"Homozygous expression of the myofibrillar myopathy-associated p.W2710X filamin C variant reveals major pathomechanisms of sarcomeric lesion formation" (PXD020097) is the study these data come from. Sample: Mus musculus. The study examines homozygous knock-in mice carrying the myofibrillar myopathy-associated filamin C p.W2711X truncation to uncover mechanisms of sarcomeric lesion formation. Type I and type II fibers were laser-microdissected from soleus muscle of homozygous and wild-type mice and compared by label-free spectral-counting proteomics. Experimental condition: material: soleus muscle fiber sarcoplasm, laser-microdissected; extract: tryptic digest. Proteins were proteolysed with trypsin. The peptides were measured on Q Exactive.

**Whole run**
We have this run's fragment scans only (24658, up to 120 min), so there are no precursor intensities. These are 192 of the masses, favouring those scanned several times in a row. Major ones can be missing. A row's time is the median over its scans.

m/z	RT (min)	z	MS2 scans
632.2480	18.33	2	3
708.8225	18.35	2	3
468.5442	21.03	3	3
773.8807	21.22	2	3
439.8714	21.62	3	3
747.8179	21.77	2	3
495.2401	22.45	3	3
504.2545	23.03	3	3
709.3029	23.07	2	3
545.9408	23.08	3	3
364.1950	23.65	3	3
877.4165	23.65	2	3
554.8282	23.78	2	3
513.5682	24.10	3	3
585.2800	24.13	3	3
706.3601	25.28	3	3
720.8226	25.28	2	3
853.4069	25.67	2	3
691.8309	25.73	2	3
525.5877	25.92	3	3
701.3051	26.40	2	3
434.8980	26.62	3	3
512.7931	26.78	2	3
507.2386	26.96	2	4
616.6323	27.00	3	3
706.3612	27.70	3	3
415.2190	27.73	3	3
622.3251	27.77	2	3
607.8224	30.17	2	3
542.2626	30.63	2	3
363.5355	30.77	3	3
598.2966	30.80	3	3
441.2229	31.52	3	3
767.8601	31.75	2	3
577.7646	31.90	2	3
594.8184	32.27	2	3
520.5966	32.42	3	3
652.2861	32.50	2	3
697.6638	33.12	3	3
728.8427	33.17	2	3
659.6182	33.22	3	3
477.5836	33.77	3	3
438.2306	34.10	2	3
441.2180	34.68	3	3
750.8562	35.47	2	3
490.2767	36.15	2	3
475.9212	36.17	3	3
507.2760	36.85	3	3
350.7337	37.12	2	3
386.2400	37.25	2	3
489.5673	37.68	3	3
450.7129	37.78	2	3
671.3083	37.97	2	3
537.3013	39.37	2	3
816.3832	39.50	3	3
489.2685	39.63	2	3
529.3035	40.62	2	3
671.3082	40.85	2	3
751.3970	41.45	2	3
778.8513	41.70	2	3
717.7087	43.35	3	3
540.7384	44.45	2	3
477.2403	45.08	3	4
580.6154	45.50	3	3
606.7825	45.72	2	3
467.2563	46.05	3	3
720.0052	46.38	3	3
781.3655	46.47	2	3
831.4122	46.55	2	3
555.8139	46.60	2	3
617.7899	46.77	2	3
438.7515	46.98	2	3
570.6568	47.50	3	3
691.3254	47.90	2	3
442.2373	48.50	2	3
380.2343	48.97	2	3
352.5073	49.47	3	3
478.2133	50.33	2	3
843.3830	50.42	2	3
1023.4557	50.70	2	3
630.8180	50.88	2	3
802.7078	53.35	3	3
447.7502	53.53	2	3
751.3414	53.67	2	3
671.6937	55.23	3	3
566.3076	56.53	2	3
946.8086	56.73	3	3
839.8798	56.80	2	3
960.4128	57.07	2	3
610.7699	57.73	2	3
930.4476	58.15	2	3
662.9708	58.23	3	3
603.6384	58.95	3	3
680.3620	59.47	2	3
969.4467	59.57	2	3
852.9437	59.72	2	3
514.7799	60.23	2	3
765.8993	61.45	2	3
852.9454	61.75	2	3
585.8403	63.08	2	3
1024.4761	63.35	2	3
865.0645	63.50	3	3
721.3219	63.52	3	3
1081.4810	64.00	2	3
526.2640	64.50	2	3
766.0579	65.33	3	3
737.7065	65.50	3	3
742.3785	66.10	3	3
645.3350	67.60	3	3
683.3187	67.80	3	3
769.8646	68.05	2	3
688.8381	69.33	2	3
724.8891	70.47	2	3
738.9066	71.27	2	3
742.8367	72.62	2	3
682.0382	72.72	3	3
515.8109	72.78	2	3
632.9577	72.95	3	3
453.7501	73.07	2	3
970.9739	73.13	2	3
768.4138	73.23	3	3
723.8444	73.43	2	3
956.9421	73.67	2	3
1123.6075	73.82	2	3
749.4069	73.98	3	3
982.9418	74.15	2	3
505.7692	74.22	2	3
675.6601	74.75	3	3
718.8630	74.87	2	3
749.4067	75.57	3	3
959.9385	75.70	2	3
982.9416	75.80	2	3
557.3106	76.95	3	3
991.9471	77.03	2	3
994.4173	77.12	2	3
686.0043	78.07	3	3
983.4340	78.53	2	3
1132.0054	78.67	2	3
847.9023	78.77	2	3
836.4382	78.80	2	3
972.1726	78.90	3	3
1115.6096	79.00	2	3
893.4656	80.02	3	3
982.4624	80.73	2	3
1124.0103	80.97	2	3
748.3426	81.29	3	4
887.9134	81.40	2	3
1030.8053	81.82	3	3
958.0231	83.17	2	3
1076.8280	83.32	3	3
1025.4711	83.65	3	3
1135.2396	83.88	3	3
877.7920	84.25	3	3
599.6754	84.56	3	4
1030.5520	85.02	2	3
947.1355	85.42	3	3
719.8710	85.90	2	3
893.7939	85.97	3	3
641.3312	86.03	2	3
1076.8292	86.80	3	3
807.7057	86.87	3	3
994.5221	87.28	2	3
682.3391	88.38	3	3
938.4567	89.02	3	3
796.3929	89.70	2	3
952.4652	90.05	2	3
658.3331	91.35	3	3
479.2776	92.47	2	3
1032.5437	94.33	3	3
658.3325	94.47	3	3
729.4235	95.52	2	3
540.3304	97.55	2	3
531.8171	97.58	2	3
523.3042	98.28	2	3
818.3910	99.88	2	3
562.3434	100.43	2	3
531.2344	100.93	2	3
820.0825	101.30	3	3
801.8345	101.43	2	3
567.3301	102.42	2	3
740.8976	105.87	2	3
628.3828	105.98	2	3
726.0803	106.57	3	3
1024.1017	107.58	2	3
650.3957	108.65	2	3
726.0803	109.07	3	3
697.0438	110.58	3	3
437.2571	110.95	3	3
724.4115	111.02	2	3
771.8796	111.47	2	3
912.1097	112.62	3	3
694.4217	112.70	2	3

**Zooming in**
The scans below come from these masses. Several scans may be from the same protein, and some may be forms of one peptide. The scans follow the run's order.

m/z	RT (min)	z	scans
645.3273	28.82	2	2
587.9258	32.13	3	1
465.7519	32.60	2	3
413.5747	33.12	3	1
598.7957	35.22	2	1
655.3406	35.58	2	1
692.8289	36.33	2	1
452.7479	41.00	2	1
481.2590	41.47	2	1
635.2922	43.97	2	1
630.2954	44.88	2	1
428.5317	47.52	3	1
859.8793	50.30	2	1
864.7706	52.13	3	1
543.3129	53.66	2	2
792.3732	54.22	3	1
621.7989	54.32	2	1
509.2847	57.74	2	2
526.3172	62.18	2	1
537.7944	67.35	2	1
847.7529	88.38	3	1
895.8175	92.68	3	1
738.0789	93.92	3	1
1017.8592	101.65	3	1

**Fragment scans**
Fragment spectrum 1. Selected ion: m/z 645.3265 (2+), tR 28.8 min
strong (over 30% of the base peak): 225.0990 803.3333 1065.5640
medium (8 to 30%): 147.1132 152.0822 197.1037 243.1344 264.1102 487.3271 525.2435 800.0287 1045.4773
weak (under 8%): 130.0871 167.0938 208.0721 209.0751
Peak annotations: 130.0871 [y1-NH3], 147.1132 [y1], 197.1037 [a2], 225.0990 [b2], 487.3271 [y4], 525.2435 [b5], 803.3333 [b7], 1065.5640 [y9]
Peptide call: SHSGK[Formyl]YDLQVK
How sure: 40%

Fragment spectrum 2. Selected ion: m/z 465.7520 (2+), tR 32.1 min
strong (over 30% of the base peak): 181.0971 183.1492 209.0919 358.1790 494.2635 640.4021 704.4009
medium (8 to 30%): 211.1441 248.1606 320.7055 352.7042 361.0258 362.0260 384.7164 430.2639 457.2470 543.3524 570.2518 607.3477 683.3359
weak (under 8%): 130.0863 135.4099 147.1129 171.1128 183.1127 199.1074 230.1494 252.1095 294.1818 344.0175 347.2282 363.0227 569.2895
Peak annotations: 130.0863 [y1-NH3], 147.1129 [y1], 183.1492 [internal PI-CO], 199.1074 [a2], 209.0919 [b2-H2O], 211.1441 [internal PI], 230.1494 [y2-H2O], 248.1606 [y2], 320.7055 [y6-CH4SO++], 347.2282 [y3], 352.7042 [y6++], 358.1790 [internal PIM[Oxidation]], 430.2639 [y4-CH4SO], 457.2470 [internal PIM[Oxidation]V], 494.2635 [y4], 543.3524 [y5-CH4SO], 607.3477 [y5], 640.4021 [y6-CH4SO], 683.3359 [b6], 704.4009 [y6]
Peptide call: EPPIM[Oxidation]VTK
How sure: 99%

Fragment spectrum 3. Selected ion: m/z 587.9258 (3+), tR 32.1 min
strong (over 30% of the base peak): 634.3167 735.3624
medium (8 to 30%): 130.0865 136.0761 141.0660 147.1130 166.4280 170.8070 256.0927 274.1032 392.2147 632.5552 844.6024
Peak annotations: 130.0865 [y1-NH3], 136.0761 [Y immonium], 147.1130 [y1], 256.0927 [b3-H2O], 274.1032 [b3], 392.2147 [y4], 634.3167 [y7], 735.3624 [y8]
Peptide call: ADSAEYSAMTTGGQSSAK
How sure: 90%

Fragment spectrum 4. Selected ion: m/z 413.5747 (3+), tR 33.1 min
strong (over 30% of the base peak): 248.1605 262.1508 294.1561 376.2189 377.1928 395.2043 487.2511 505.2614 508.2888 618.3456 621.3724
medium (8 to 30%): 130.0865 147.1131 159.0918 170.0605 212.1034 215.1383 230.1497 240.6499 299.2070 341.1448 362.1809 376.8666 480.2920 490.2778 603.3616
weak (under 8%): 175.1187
Peak annotations: 130.0865 [y1-NH3], 147.1131 [y1], 215.1383 [internal TL], 230.1497 [y2-H2O], 248.1605 [y2], 294.1561 [b2], 376.2189 [y4], 377.1928 [b3-H2O], 395.2043 [b3], 480.2920 [a4], 487.2511 [y5-H2O], 490.2778 [b4-H2O], 505.2614 [y5], 508.2888 [b4], 603.3616 [b5-H2O], 618.3456 [y6], 621.3724 [b5]
Peptide call: K[Formyl]HTLIIEGATK
How sure: 80%
Alternatives: [Formyl]-KHTLIIEGATK (10%)
Positional isomers that this scan does not fully resolve.

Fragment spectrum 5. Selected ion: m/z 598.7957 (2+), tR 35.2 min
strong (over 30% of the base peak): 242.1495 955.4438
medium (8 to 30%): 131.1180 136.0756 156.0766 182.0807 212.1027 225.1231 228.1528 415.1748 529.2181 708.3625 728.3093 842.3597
Peak annotations: 156.0766 [y1], 225.1231 [b2-NH3], 242.1495 [b2], 415.1748 [y3], 529.2181 [y4], 728.3093 [y6], 842.3597 [y7], 955.4438 [y8]
Peptide call: LQINAQNC[Carbamidomethyl]VH
How sure: 99%

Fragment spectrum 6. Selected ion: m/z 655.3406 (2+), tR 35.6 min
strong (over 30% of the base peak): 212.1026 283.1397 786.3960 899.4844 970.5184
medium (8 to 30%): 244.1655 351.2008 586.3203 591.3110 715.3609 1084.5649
Peak annotations: 212.1026 [internal PN], 244.1655 [y2], 283.1397 [internal APN], 586.3203 [y6], 591.3110 [y12++], 715.3609 [y7], 786.3960 [y8], 899.4844 [y9], 970.5184 [y10], 1084.5649 [y11]
Peptide call: GAPNALAESPASPK
How sure: 99%

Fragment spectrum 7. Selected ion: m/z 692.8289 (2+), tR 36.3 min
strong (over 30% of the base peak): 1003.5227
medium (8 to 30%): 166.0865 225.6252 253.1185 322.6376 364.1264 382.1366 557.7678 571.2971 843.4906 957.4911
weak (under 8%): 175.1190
Peak annotations: 166.0865 [y1], 253.1185 [y2], 364.1264 [b3-H2O], 382.1366 [b3], 557.7678 [b10-H2O++], 1003.5227 [y9]
Peptide call: EDHPARPTVESF
How sure: 85%

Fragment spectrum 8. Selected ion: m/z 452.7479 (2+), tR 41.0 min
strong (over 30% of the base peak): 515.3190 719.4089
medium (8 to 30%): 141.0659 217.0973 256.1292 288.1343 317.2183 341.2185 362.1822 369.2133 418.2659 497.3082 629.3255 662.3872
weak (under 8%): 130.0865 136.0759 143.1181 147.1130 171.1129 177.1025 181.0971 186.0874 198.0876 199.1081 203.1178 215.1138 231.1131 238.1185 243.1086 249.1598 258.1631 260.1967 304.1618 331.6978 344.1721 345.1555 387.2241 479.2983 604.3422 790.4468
Peak annotations: 130.0865 [y1-NH3], 143.1181 [internal GL-CO], 147.1130 [y1], 171.1129 [internal GL], 181.0971 [internal PT-H2O], 186.0874 [b3], 199.1081 [internal PT], 215.1138 [a4], 238.1185 [internal PTG-H2O], 243.1086 [b4], 249.1598 [y5-H2O++], 256.1292 [internal PTG], 258.1631 [y5++], 260.1967 [y2], 317.2183 [y3], 331.6978 [y6++], 369.2133 [internal PTGL], 418.2659 [y4], 497.3082 [y5-H2O], 515.3190 [y5], 662.3872 [y6], 719.4089 [y7], 790.4468 [y8]
Peptide call: GGAGFPTGLK
How sure: 99%

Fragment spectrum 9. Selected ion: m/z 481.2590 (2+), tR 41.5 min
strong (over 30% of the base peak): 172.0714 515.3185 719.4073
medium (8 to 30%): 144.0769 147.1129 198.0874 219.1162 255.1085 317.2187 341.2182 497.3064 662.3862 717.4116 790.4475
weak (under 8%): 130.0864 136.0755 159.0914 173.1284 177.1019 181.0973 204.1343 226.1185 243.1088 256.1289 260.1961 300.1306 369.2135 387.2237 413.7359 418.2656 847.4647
Against scan 8, this peptide measures about 57.02 Da heavier. Shared peaks include scan 8's y1, y2, y3, y4, y5, y6, y7 and y8. Moved by the same mass: that scan's b3 to 243.1088, b4 to 300.1306.
Peak annotations: 130.0864 [y1-NH3], 144.0769 [a2], 147.1129 [y1], 172.0714 [b2], 243.1088 [b3], 256.1289 [internal PTG], 260.1961 [y2], 300.1306 [b4], 317.2187 [y3], 369.2135 [internal PTGL], 418.2656 [y4], 497.3064 [y5-H2O], 515.3185 [y5], 662.3862 [y6], 719.4073 [y7], 790.4475 [y8], 847.4647 [y9]
Peptide call: [Carbamidomethyl]-GGAGFPTGLK
How sure: 90%

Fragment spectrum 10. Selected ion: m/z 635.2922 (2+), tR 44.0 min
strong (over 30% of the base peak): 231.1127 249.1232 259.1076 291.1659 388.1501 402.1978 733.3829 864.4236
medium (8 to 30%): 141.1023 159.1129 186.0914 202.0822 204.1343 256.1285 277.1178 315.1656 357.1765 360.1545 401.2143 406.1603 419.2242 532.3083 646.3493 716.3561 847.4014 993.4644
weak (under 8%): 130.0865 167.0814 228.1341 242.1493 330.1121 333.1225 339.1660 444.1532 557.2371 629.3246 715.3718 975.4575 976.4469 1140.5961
Peak annotations: 242.1493 [internal QL], 249.1232 [a2], 259.1076 [b2-H2O], 277.1178 [b2], 315.1656 [y5-NH3++], 388.1501 [b3-H2O], 406.1603 [b3], 629.3246 [y5-NH3], 646.3493 [y5], 715.3718 [y6-H2O], 716.3561 [y6-NH3], 733.3829 [y6], 847.4014 [y7-NH3], 864.4236 [y7], 975.4575 [y8-H2O], 976.4469 [y8-NH3], 993.4644 [y8]
Peptide call: EFEMSQLQ[Deamidated]TR
How sure: 75%
Alternatives: EFEMSQ[Deamidated]LQTR (10%)
Positional isomers that this scan does not fully resolve.

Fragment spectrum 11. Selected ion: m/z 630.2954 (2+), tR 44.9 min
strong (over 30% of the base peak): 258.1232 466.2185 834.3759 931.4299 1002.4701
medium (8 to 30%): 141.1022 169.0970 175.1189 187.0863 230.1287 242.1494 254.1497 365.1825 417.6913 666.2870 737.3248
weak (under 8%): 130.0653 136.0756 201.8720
Peak annotations: 141.1022 [internal AP-CO], 169.0970 [internal AP], 175.1189 [y1], 230.1287 [a2], 258.1232 [b2], 417.6913 [y8++], 466.2185 [y9++], 666.2870 [y6], 737.3248 [y7], 834.3759 [y8], 931.4299 [y9], 1002.4701 [y10]
Peptide call: AWAPPASSMADR
How sure: 99%

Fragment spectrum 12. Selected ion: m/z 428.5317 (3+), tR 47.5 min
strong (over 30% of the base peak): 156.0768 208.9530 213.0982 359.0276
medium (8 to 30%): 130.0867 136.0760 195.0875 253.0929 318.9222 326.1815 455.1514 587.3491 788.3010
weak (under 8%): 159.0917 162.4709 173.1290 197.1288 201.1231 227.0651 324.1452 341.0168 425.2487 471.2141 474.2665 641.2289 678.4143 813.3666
Peak annotations: 156.0768 [y1], 159.0917 [W immonium], 195.0875 [y2-H2O], 213.0982 [y2], 326.1815 [y3], 425.2487 [y4], 455.1514 [internal HDSD], 471.2141 [b3], 788.3010 [b6], 813.3666 [y8]
Peptide call: FWHDSDAVLGH
How sure: 99%

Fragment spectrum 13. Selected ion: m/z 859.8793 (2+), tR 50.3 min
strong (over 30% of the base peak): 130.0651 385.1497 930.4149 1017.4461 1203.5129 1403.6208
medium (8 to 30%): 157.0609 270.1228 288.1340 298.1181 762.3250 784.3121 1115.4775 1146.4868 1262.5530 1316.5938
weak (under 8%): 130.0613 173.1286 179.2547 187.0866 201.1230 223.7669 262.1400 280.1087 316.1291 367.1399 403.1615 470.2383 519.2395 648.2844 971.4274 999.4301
Peak annotations: 173.1286 [internal SL-CO], 201.1230 [internal SL], 262.1400 [y2], 288.1340 [a2], 298.1181 [b2-H2O], 316.1291 [b2], 385.1497 [b3-H2O], 403.1615 [b3], 519.2395 [y4], 648.2844 [y5], 762.3250 [y7], 930.4149 [y9], 999.4301 [y10-H2O], 1017.4461 [y10], 1146.4868 [y11], 1203.5129 [y12], 1316.5938 [y13], 1403.6208 [y14]
Peptide call: EWSLGESPAGGEEQDK
How sure: 99%

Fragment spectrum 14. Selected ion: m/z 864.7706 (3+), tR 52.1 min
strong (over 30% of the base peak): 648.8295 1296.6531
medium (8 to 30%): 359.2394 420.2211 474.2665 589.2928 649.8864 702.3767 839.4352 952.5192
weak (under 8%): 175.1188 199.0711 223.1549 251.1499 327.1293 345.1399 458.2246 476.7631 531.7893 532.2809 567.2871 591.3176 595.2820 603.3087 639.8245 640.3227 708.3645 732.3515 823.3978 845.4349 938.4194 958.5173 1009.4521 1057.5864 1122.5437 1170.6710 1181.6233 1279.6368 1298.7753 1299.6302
Peak annotations: no ion series assigned
Peptide call: unassigned

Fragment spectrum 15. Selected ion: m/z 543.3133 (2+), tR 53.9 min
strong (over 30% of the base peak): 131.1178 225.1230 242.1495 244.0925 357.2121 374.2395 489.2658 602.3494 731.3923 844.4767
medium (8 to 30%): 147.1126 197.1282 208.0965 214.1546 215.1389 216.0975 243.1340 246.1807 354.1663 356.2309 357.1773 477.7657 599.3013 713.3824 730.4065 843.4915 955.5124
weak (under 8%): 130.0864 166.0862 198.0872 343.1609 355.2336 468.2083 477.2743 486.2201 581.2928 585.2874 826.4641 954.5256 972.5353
Peak annotations: 130.0864 [y1-NH3], 147.1126 [y1], 214.1546 [a2], 215.1389 [internal EL-CO], 216.0975 [internal QD-CO], 225.1230 [b2-NH3], 242.1495 [b2], 243.1340 [internal EL], 244.0925 [internal QD], 356.2309 [y3-H2O], 357.1773 [b3], 357.2121 [y3-NH3], 374.2395 [y3], 468.2083 [b4-H2O], 477.7657 [y8-H2O++], 486.2201 [b4], 581.2928 [b5-H2O], 599.3013 [b5], 826.4641 [y7-H2O], 844.4767 [y7], 954.5256 [y8-H2O], 955.5124 [y8-NH3], 972.5353 [y8]
Peptide call: LQDELLLNK
How sure: 98%

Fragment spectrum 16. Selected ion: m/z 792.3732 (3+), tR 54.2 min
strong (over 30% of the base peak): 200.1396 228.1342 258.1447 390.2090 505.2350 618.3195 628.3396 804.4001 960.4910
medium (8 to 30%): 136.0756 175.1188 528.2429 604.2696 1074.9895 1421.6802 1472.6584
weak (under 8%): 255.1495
Peak annotations: 175.1188 [y1], 200.1396 [a2], 228.1342 [b2], 258.1447 [internal TVG], 390.2090 [y4], 505.2350 [y5], 528.2429 [b10++], 618.3195 [y6], 804.4001 [y7], 960.4910 [y9], 1421.6802 [y13]
Peptide call: [Carbamidomethyl]-VASEQSSHATC[Carbamidomethyl]TVGVWIDAGSR
How sure: 35%

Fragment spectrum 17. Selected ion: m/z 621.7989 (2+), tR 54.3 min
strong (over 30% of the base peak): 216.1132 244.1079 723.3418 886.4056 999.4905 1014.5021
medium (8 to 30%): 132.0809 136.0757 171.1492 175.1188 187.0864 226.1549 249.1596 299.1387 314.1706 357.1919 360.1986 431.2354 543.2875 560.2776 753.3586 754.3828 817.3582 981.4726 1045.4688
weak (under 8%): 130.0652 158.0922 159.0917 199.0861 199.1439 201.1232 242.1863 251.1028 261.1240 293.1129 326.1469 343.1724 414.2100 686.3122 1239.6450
Peak annotations: 136.0757 [Y immonium], 158.0922 [y1-NH3], 159.0917 [W immonium], 175.1188 [y1], 216.1132 [a2], 244.1079 [b2], 293.1129 [internal YE], 343.1724 [y3-NH3], 357.1919 [b3], 360.1986 [y3], 414.2100 [y4-NH3], 431.2354 [y4], 560.2776 [y5], 723.3418 [y6], 886.4056 [y7], 981.4726 [y8-H2O], 999.4905 [y8]
Peptide call: GWLYYEAGQR
How sure: 99%
Probable second peptide in the scan: LSDYFPKPYPNPEAAR, 3+, precursor 622.31. Ions: 201.1232 [b2], 543.2875 [y5], 754.3828 [y7], 1014.5021 [y9], 1239.6450 [y11]

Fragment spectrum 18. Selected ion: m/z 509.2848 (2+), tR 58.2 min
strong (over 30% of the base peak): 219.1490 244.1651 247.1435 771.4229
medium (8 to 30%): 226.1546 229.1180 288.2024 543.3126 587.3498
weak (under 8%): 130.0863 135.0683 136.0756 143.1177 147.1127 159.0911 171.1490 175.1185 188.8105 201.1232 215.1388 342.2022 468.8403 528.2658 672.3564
Peak annotations: 130.0863 [y1-NH3], 147.1127 [y1], 201.1232 [internal VE-CO], 219.1490 [a2], 226.1546 [y2-H2O], 229.1180 [internal VE], 244.1651 [y2], 247.1435 [b2], 342.2022 [internal VEL], 543.3126 [y5], 672.3564 [y6], 771.4229 [y7]
Peptide call: FVVELADPK
How sure: 99%

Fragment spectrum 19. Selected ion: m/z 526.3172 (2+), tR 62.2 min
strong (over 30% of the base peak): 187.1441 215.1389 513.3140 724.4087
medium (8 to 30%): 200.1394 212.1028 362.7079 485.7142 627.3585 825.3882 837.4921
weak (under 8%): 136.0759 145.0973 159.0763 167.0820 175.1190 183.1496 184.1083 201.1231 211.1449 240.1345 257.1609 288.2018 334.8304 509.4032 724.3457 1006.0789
Peak annotations: 175.1190 [y1], 183.1496 [internal IP-CO], 184.1083 [internal PN-CO], 187.1441 [a2], 211.1449 [internal IP], 212.1028 [internal PN], 215.1389 [b2], 257.1609 [y5++], 362.7079 [y7++], 513.3140 [y5], 627.3585 [y6], 724.4087 [y7], 837.4921 [y8]
Peptide call: TIIPNPLAGR
How sure: 99%

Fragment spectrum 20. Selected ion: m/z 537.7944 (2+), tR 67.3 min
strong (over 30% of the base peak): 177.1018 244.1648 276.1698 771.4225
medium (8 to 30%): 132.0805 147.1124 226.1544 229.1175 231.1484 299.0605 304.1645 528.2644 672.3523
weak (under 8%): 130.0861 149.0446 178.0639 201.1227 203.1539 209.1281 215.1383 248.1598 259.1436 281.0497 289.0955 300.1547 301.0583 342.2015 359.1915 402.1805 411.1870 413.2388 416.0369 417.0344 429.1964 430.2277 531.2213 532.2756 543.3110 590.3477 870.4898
Compared with scan 18, this peptide measures about 57.02 Da heavier. Shared peaks include scan 18's y1, y2, y5, y6 and y7. Shifted by that mass: that scan's b2 to 304.1645.
Peak annotations: 130.0861 [y1-NH3], 147.1124 [y1], 177.1018 [a1], 201.1227 [internal VE-CO], 226.1544 [y2-H2O], 229.1175 [internal VE], 244.1648 [y2], 276.1698 [a2], 300.1547 [internal LAD], 304.1645 [b2], 342.2015 [internal VEL], 359.1915 [y3], 413.2388 [internal VELA], 429.1964 [internal ELAD], 430.2277 [y4], 532.2756 [b4], 543.3110 [y5], 672.3523 [y6], 771.4225 [y7], 870.4898 [y8]
Peptide call: [Carbamidomethyl]-FVVELADPK
How sure: 85%

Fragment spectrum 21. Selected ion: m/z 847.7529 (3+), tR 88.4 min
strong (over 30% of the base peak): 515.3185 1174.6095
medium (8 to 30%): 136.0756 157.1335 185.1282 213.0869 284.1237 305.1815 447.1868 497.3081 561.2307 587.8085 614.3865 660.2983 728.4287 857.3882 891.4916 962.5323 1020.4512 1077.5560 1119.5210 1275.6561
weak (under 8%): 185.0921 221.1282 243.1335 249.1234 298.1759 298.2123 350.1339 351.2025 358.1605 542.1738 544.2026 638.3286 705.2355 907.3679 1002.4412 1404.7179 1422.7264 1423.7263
Peak annotations: 136.0756 [Y immonium], 157.1335 [a2], 185.0921 [internal PD-CO], 185.1282 [b2], 213.0869 [internal PD], 221.1282 [internal FT-CO], 243.1335 [internal IE], 249.1234 [internal FT], 284.1237 [internal PDA], 298.1759 [internal PLS], 298.2123 [b3], 305.1815 [y3], 350.1339 [internal GEY], 358.1605 [internal IED], 447.1868 [internal PDAY], 497.3081 [y5-H2O], 515.3185 [y5], 561.2307 [internal PDAYN], 587.8085 [y11++], 614.3865 [y6], 638.3286 [y12++], 660.2983 [internal PDAYNV], 728.4287 [y7], 857.3882 [b8], 891.4916 [y8], 962.5323 [y9], 1002.4412 [b9-H2O], 1020.4512 [b9], 1077.5560 [y10], 1119.5210 [b10], 1174.6095 [y11], 1275.6561 [y12], 1404.7179 [y13-H2O], 1422.7264 [y13], 1423.7263 [y13 isotope]
Peptide call: ALIEDEGEYVFTPDAYNVPLSAK
How sure: 99%

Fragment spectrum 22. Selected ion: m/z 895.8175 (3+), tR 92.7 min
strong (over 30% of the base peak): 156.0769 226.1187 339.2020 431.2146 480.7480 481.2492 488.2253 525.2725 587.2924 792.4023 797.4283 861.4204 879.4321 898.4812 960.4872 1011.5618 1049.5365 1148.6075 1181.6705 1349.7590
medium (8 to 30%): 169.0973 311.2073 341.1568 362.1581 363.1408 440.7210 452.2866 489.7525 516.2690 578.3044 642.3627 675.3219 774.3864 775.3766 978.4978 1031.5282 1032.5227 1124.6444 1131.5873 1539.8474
Peak annotations: 156.0769 [y1], 169.0973 [internal PA], 226.1187 [internal PAG], 339.2020 [internal PAGL], 341.1568 [y3], 362.1581 [b3-H2O], 363.1408 [b3-NH3], 431.2146 [b8-H2O++], 452.2866 [internal PAGLI], 480.7480 [b9-H2O++], 481.2492 [b9-H2O++ isotope], 488.2253 [y4], 489.7525 [b9++], 516.2690 [b10-H2O++], 525.2725 [b10++], 578.3044 [b5], 587.2924 [y5], 642.3627 [internal PIVFNA], 675.3219 [b6-H2O], 774.3864 [b7-H2O], 775.3766 [b7-NH3], 792.4023 [b7], 797.4283 [y7], 861.4204 [b8-H2O], 879.4321 [b8], 898.4812 [y8], 960.4872 [b9-H2O], 978.4978 [b9], 1011.5618 [y9], 1031.5282 [b10-H2O], 1032.5227 [b10-H2O isotope], 1049.5365 [b10], 1124.6444 [y10], 1131.5873 [b11-NH3], 1148.6075 [b11], 1181.6705 [y11], 1349.7590 [y13]
Peptide call: QNHVVDVSVAVSTPAGLITPIVFNAH
How sure: 99%

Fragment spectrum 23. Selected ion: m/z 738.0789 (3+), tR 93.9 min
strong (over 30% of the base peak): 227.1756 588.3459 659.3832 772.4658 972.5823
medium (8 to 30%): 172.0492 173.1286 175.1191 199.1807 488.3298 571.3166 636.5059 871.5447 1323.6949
Peak annotations: 175.1191 [y1], 199.1807 [a2], 227.1756 [b2], 571.3166 [y5-NH3], 588.3459 [y5], 659.3832 [y6], 772.4658 [y7], 972.5823 [y9]
Peptide call: IILDGLDADNTVTVIAGSK[Formyl]LR
How sure: 40%

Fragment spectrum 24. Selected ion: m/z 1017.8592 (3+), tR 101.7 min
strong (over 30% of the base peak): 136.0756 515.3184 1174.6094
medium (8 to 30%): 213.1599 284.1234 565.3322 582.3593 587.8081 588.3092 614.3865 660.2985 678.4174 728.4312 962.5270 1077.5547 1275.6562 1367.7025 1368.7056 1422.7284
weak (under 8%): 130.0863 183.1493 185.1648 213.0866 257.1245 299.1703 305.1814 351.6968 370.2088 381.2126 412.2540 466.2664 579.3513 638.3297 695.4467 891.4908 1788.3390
Against scan 21, this peptide measures about 510.32 Da heavier. Recurring here: scan 21's y8, y9, y10, y11, y11++, y12, y12++ and y13. Moved by the same mass: that scan's b2 to 695.4467 (b7 here), b8 to 1367.7025 (b13 here).
Peak annotations: 130.0863 [y1-NH3], 136.0756 [Y immonium], 185.1648 [a2], 213.0866 [internal PD], 213.1599 [b2], 257.1245 [internal ANA], 284.1234 [internal PDA], 299.1703 [internal IAN], 305.1814 [y3], 370.2088 [internal IANA], 412.2540 [internal NALI], 515.3184 [y5], 565.3322 [b6-NH3], 582.3593 [b6], 587.8081 [y11++], 614.3865 [y6], 638.3297 [y12++], 660.2985 [internal PDAYNV], 678.4174 [b7-NH3], 695.4467 [b7], 728.4312 [y7], 891.4908 [y8], 962.5270 [y9], 1077.5547 [y10], 1174.6094 [y11], 1275.6562 [y12], 1367.7025 [b13], 1368.7056 [b13 isotope], 1422.7284 [y13]
Peptide call: LVIANALIEDEGEYVFTPDAYNVPLSAK
How sure: 99%

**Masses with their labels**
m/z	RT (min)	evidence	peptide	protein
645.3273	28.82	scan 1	SHSGK[Formyl]YDLQVK (only a guess)	Mybpc1, if the peptide is right
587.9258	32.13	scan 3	ADSAEYSAMTTGGQSSAK	Mybpc1
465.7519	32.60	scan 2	EPPIM[Oxidation]VTK	Mybpc1
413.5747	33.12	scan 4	K[Formyl]HTLIIEGATK (site uncertain)	Mybpc1
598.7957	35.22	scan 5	LQINAQNC[Carbamidomethyl]VH	Etfdh
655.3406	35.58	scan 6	GAPNALAESPASPK	Naca
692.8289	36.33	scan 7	EDHPARPTVESF	Plec
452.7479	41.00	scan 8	GGAGFPTGLK	Ndufv1
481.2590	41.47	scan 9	[Carbamidomethyl]-GGAGFPTGLK	Ndufv1
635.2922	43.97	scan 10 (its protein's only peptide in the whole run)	EFEMSQLQ[Deamidated]TR (site uncertain)	Myh13 (rests on one peptide)
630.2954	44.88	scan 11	AWAPPASSMADR	Synpo
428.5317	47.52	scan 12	FWHDSDAVLGH	Ndufb2
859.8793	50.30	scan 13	EWSLGESPAGGEEQDK	Mybpc1
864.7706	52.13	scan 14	not assigned	-
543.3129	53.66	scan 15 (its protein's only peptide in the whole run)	LQDELLLNK	Ppfia3 (rests on one peptide)
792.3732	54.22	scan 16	[Carbamidomethyl]-VASEQSSHATC[Carbamidomethyl]TVGVWIDAGSR (only a guess)	Uqcrc1, if the peptide is right
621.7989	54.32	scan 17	GWLYYEAGQR	Plec
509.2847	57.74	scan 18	FVVELADPK	Mybpc1
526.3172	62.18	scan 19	TIIPNPLAGR	Hrc
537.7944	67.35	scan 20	[Carbamidomethyl]-FVVELADPK	Mybpc1
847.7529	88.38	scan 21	ALIEDEGEYVFTPDAYNVPLSAK	Mybpc1
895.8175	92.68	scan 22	QNHVVDVSVAVSTPAGLITPIVFNAH	Dlat
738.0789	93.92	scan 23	IILDGLDADNTVTVIAGSK[Formyl]LR (only a guess)	Mybpc1, if the peptide is right
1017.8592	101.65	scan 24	LVIANALIEDEGEYVFTPDAYNVPLSAK	Mybpc1

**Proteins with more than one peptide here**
- Scans 2, 3, 4, 13, 18, 20, 21 and 24: 7 peptides of Myosin-binding protein C, slow-type (Mybpc1, Q6P6L5). These scans cover residues 35-50, 273-281, 340-347, 398-426 and 489-516 of its 1124 residues. Scans 1 and 23 may belong here too.
- Scans 7 and 17: 2 peptides of Plectin (Plec, Q9QXS1). These scans cover residues 830-841 and 4521-4530 of its 4691 residues.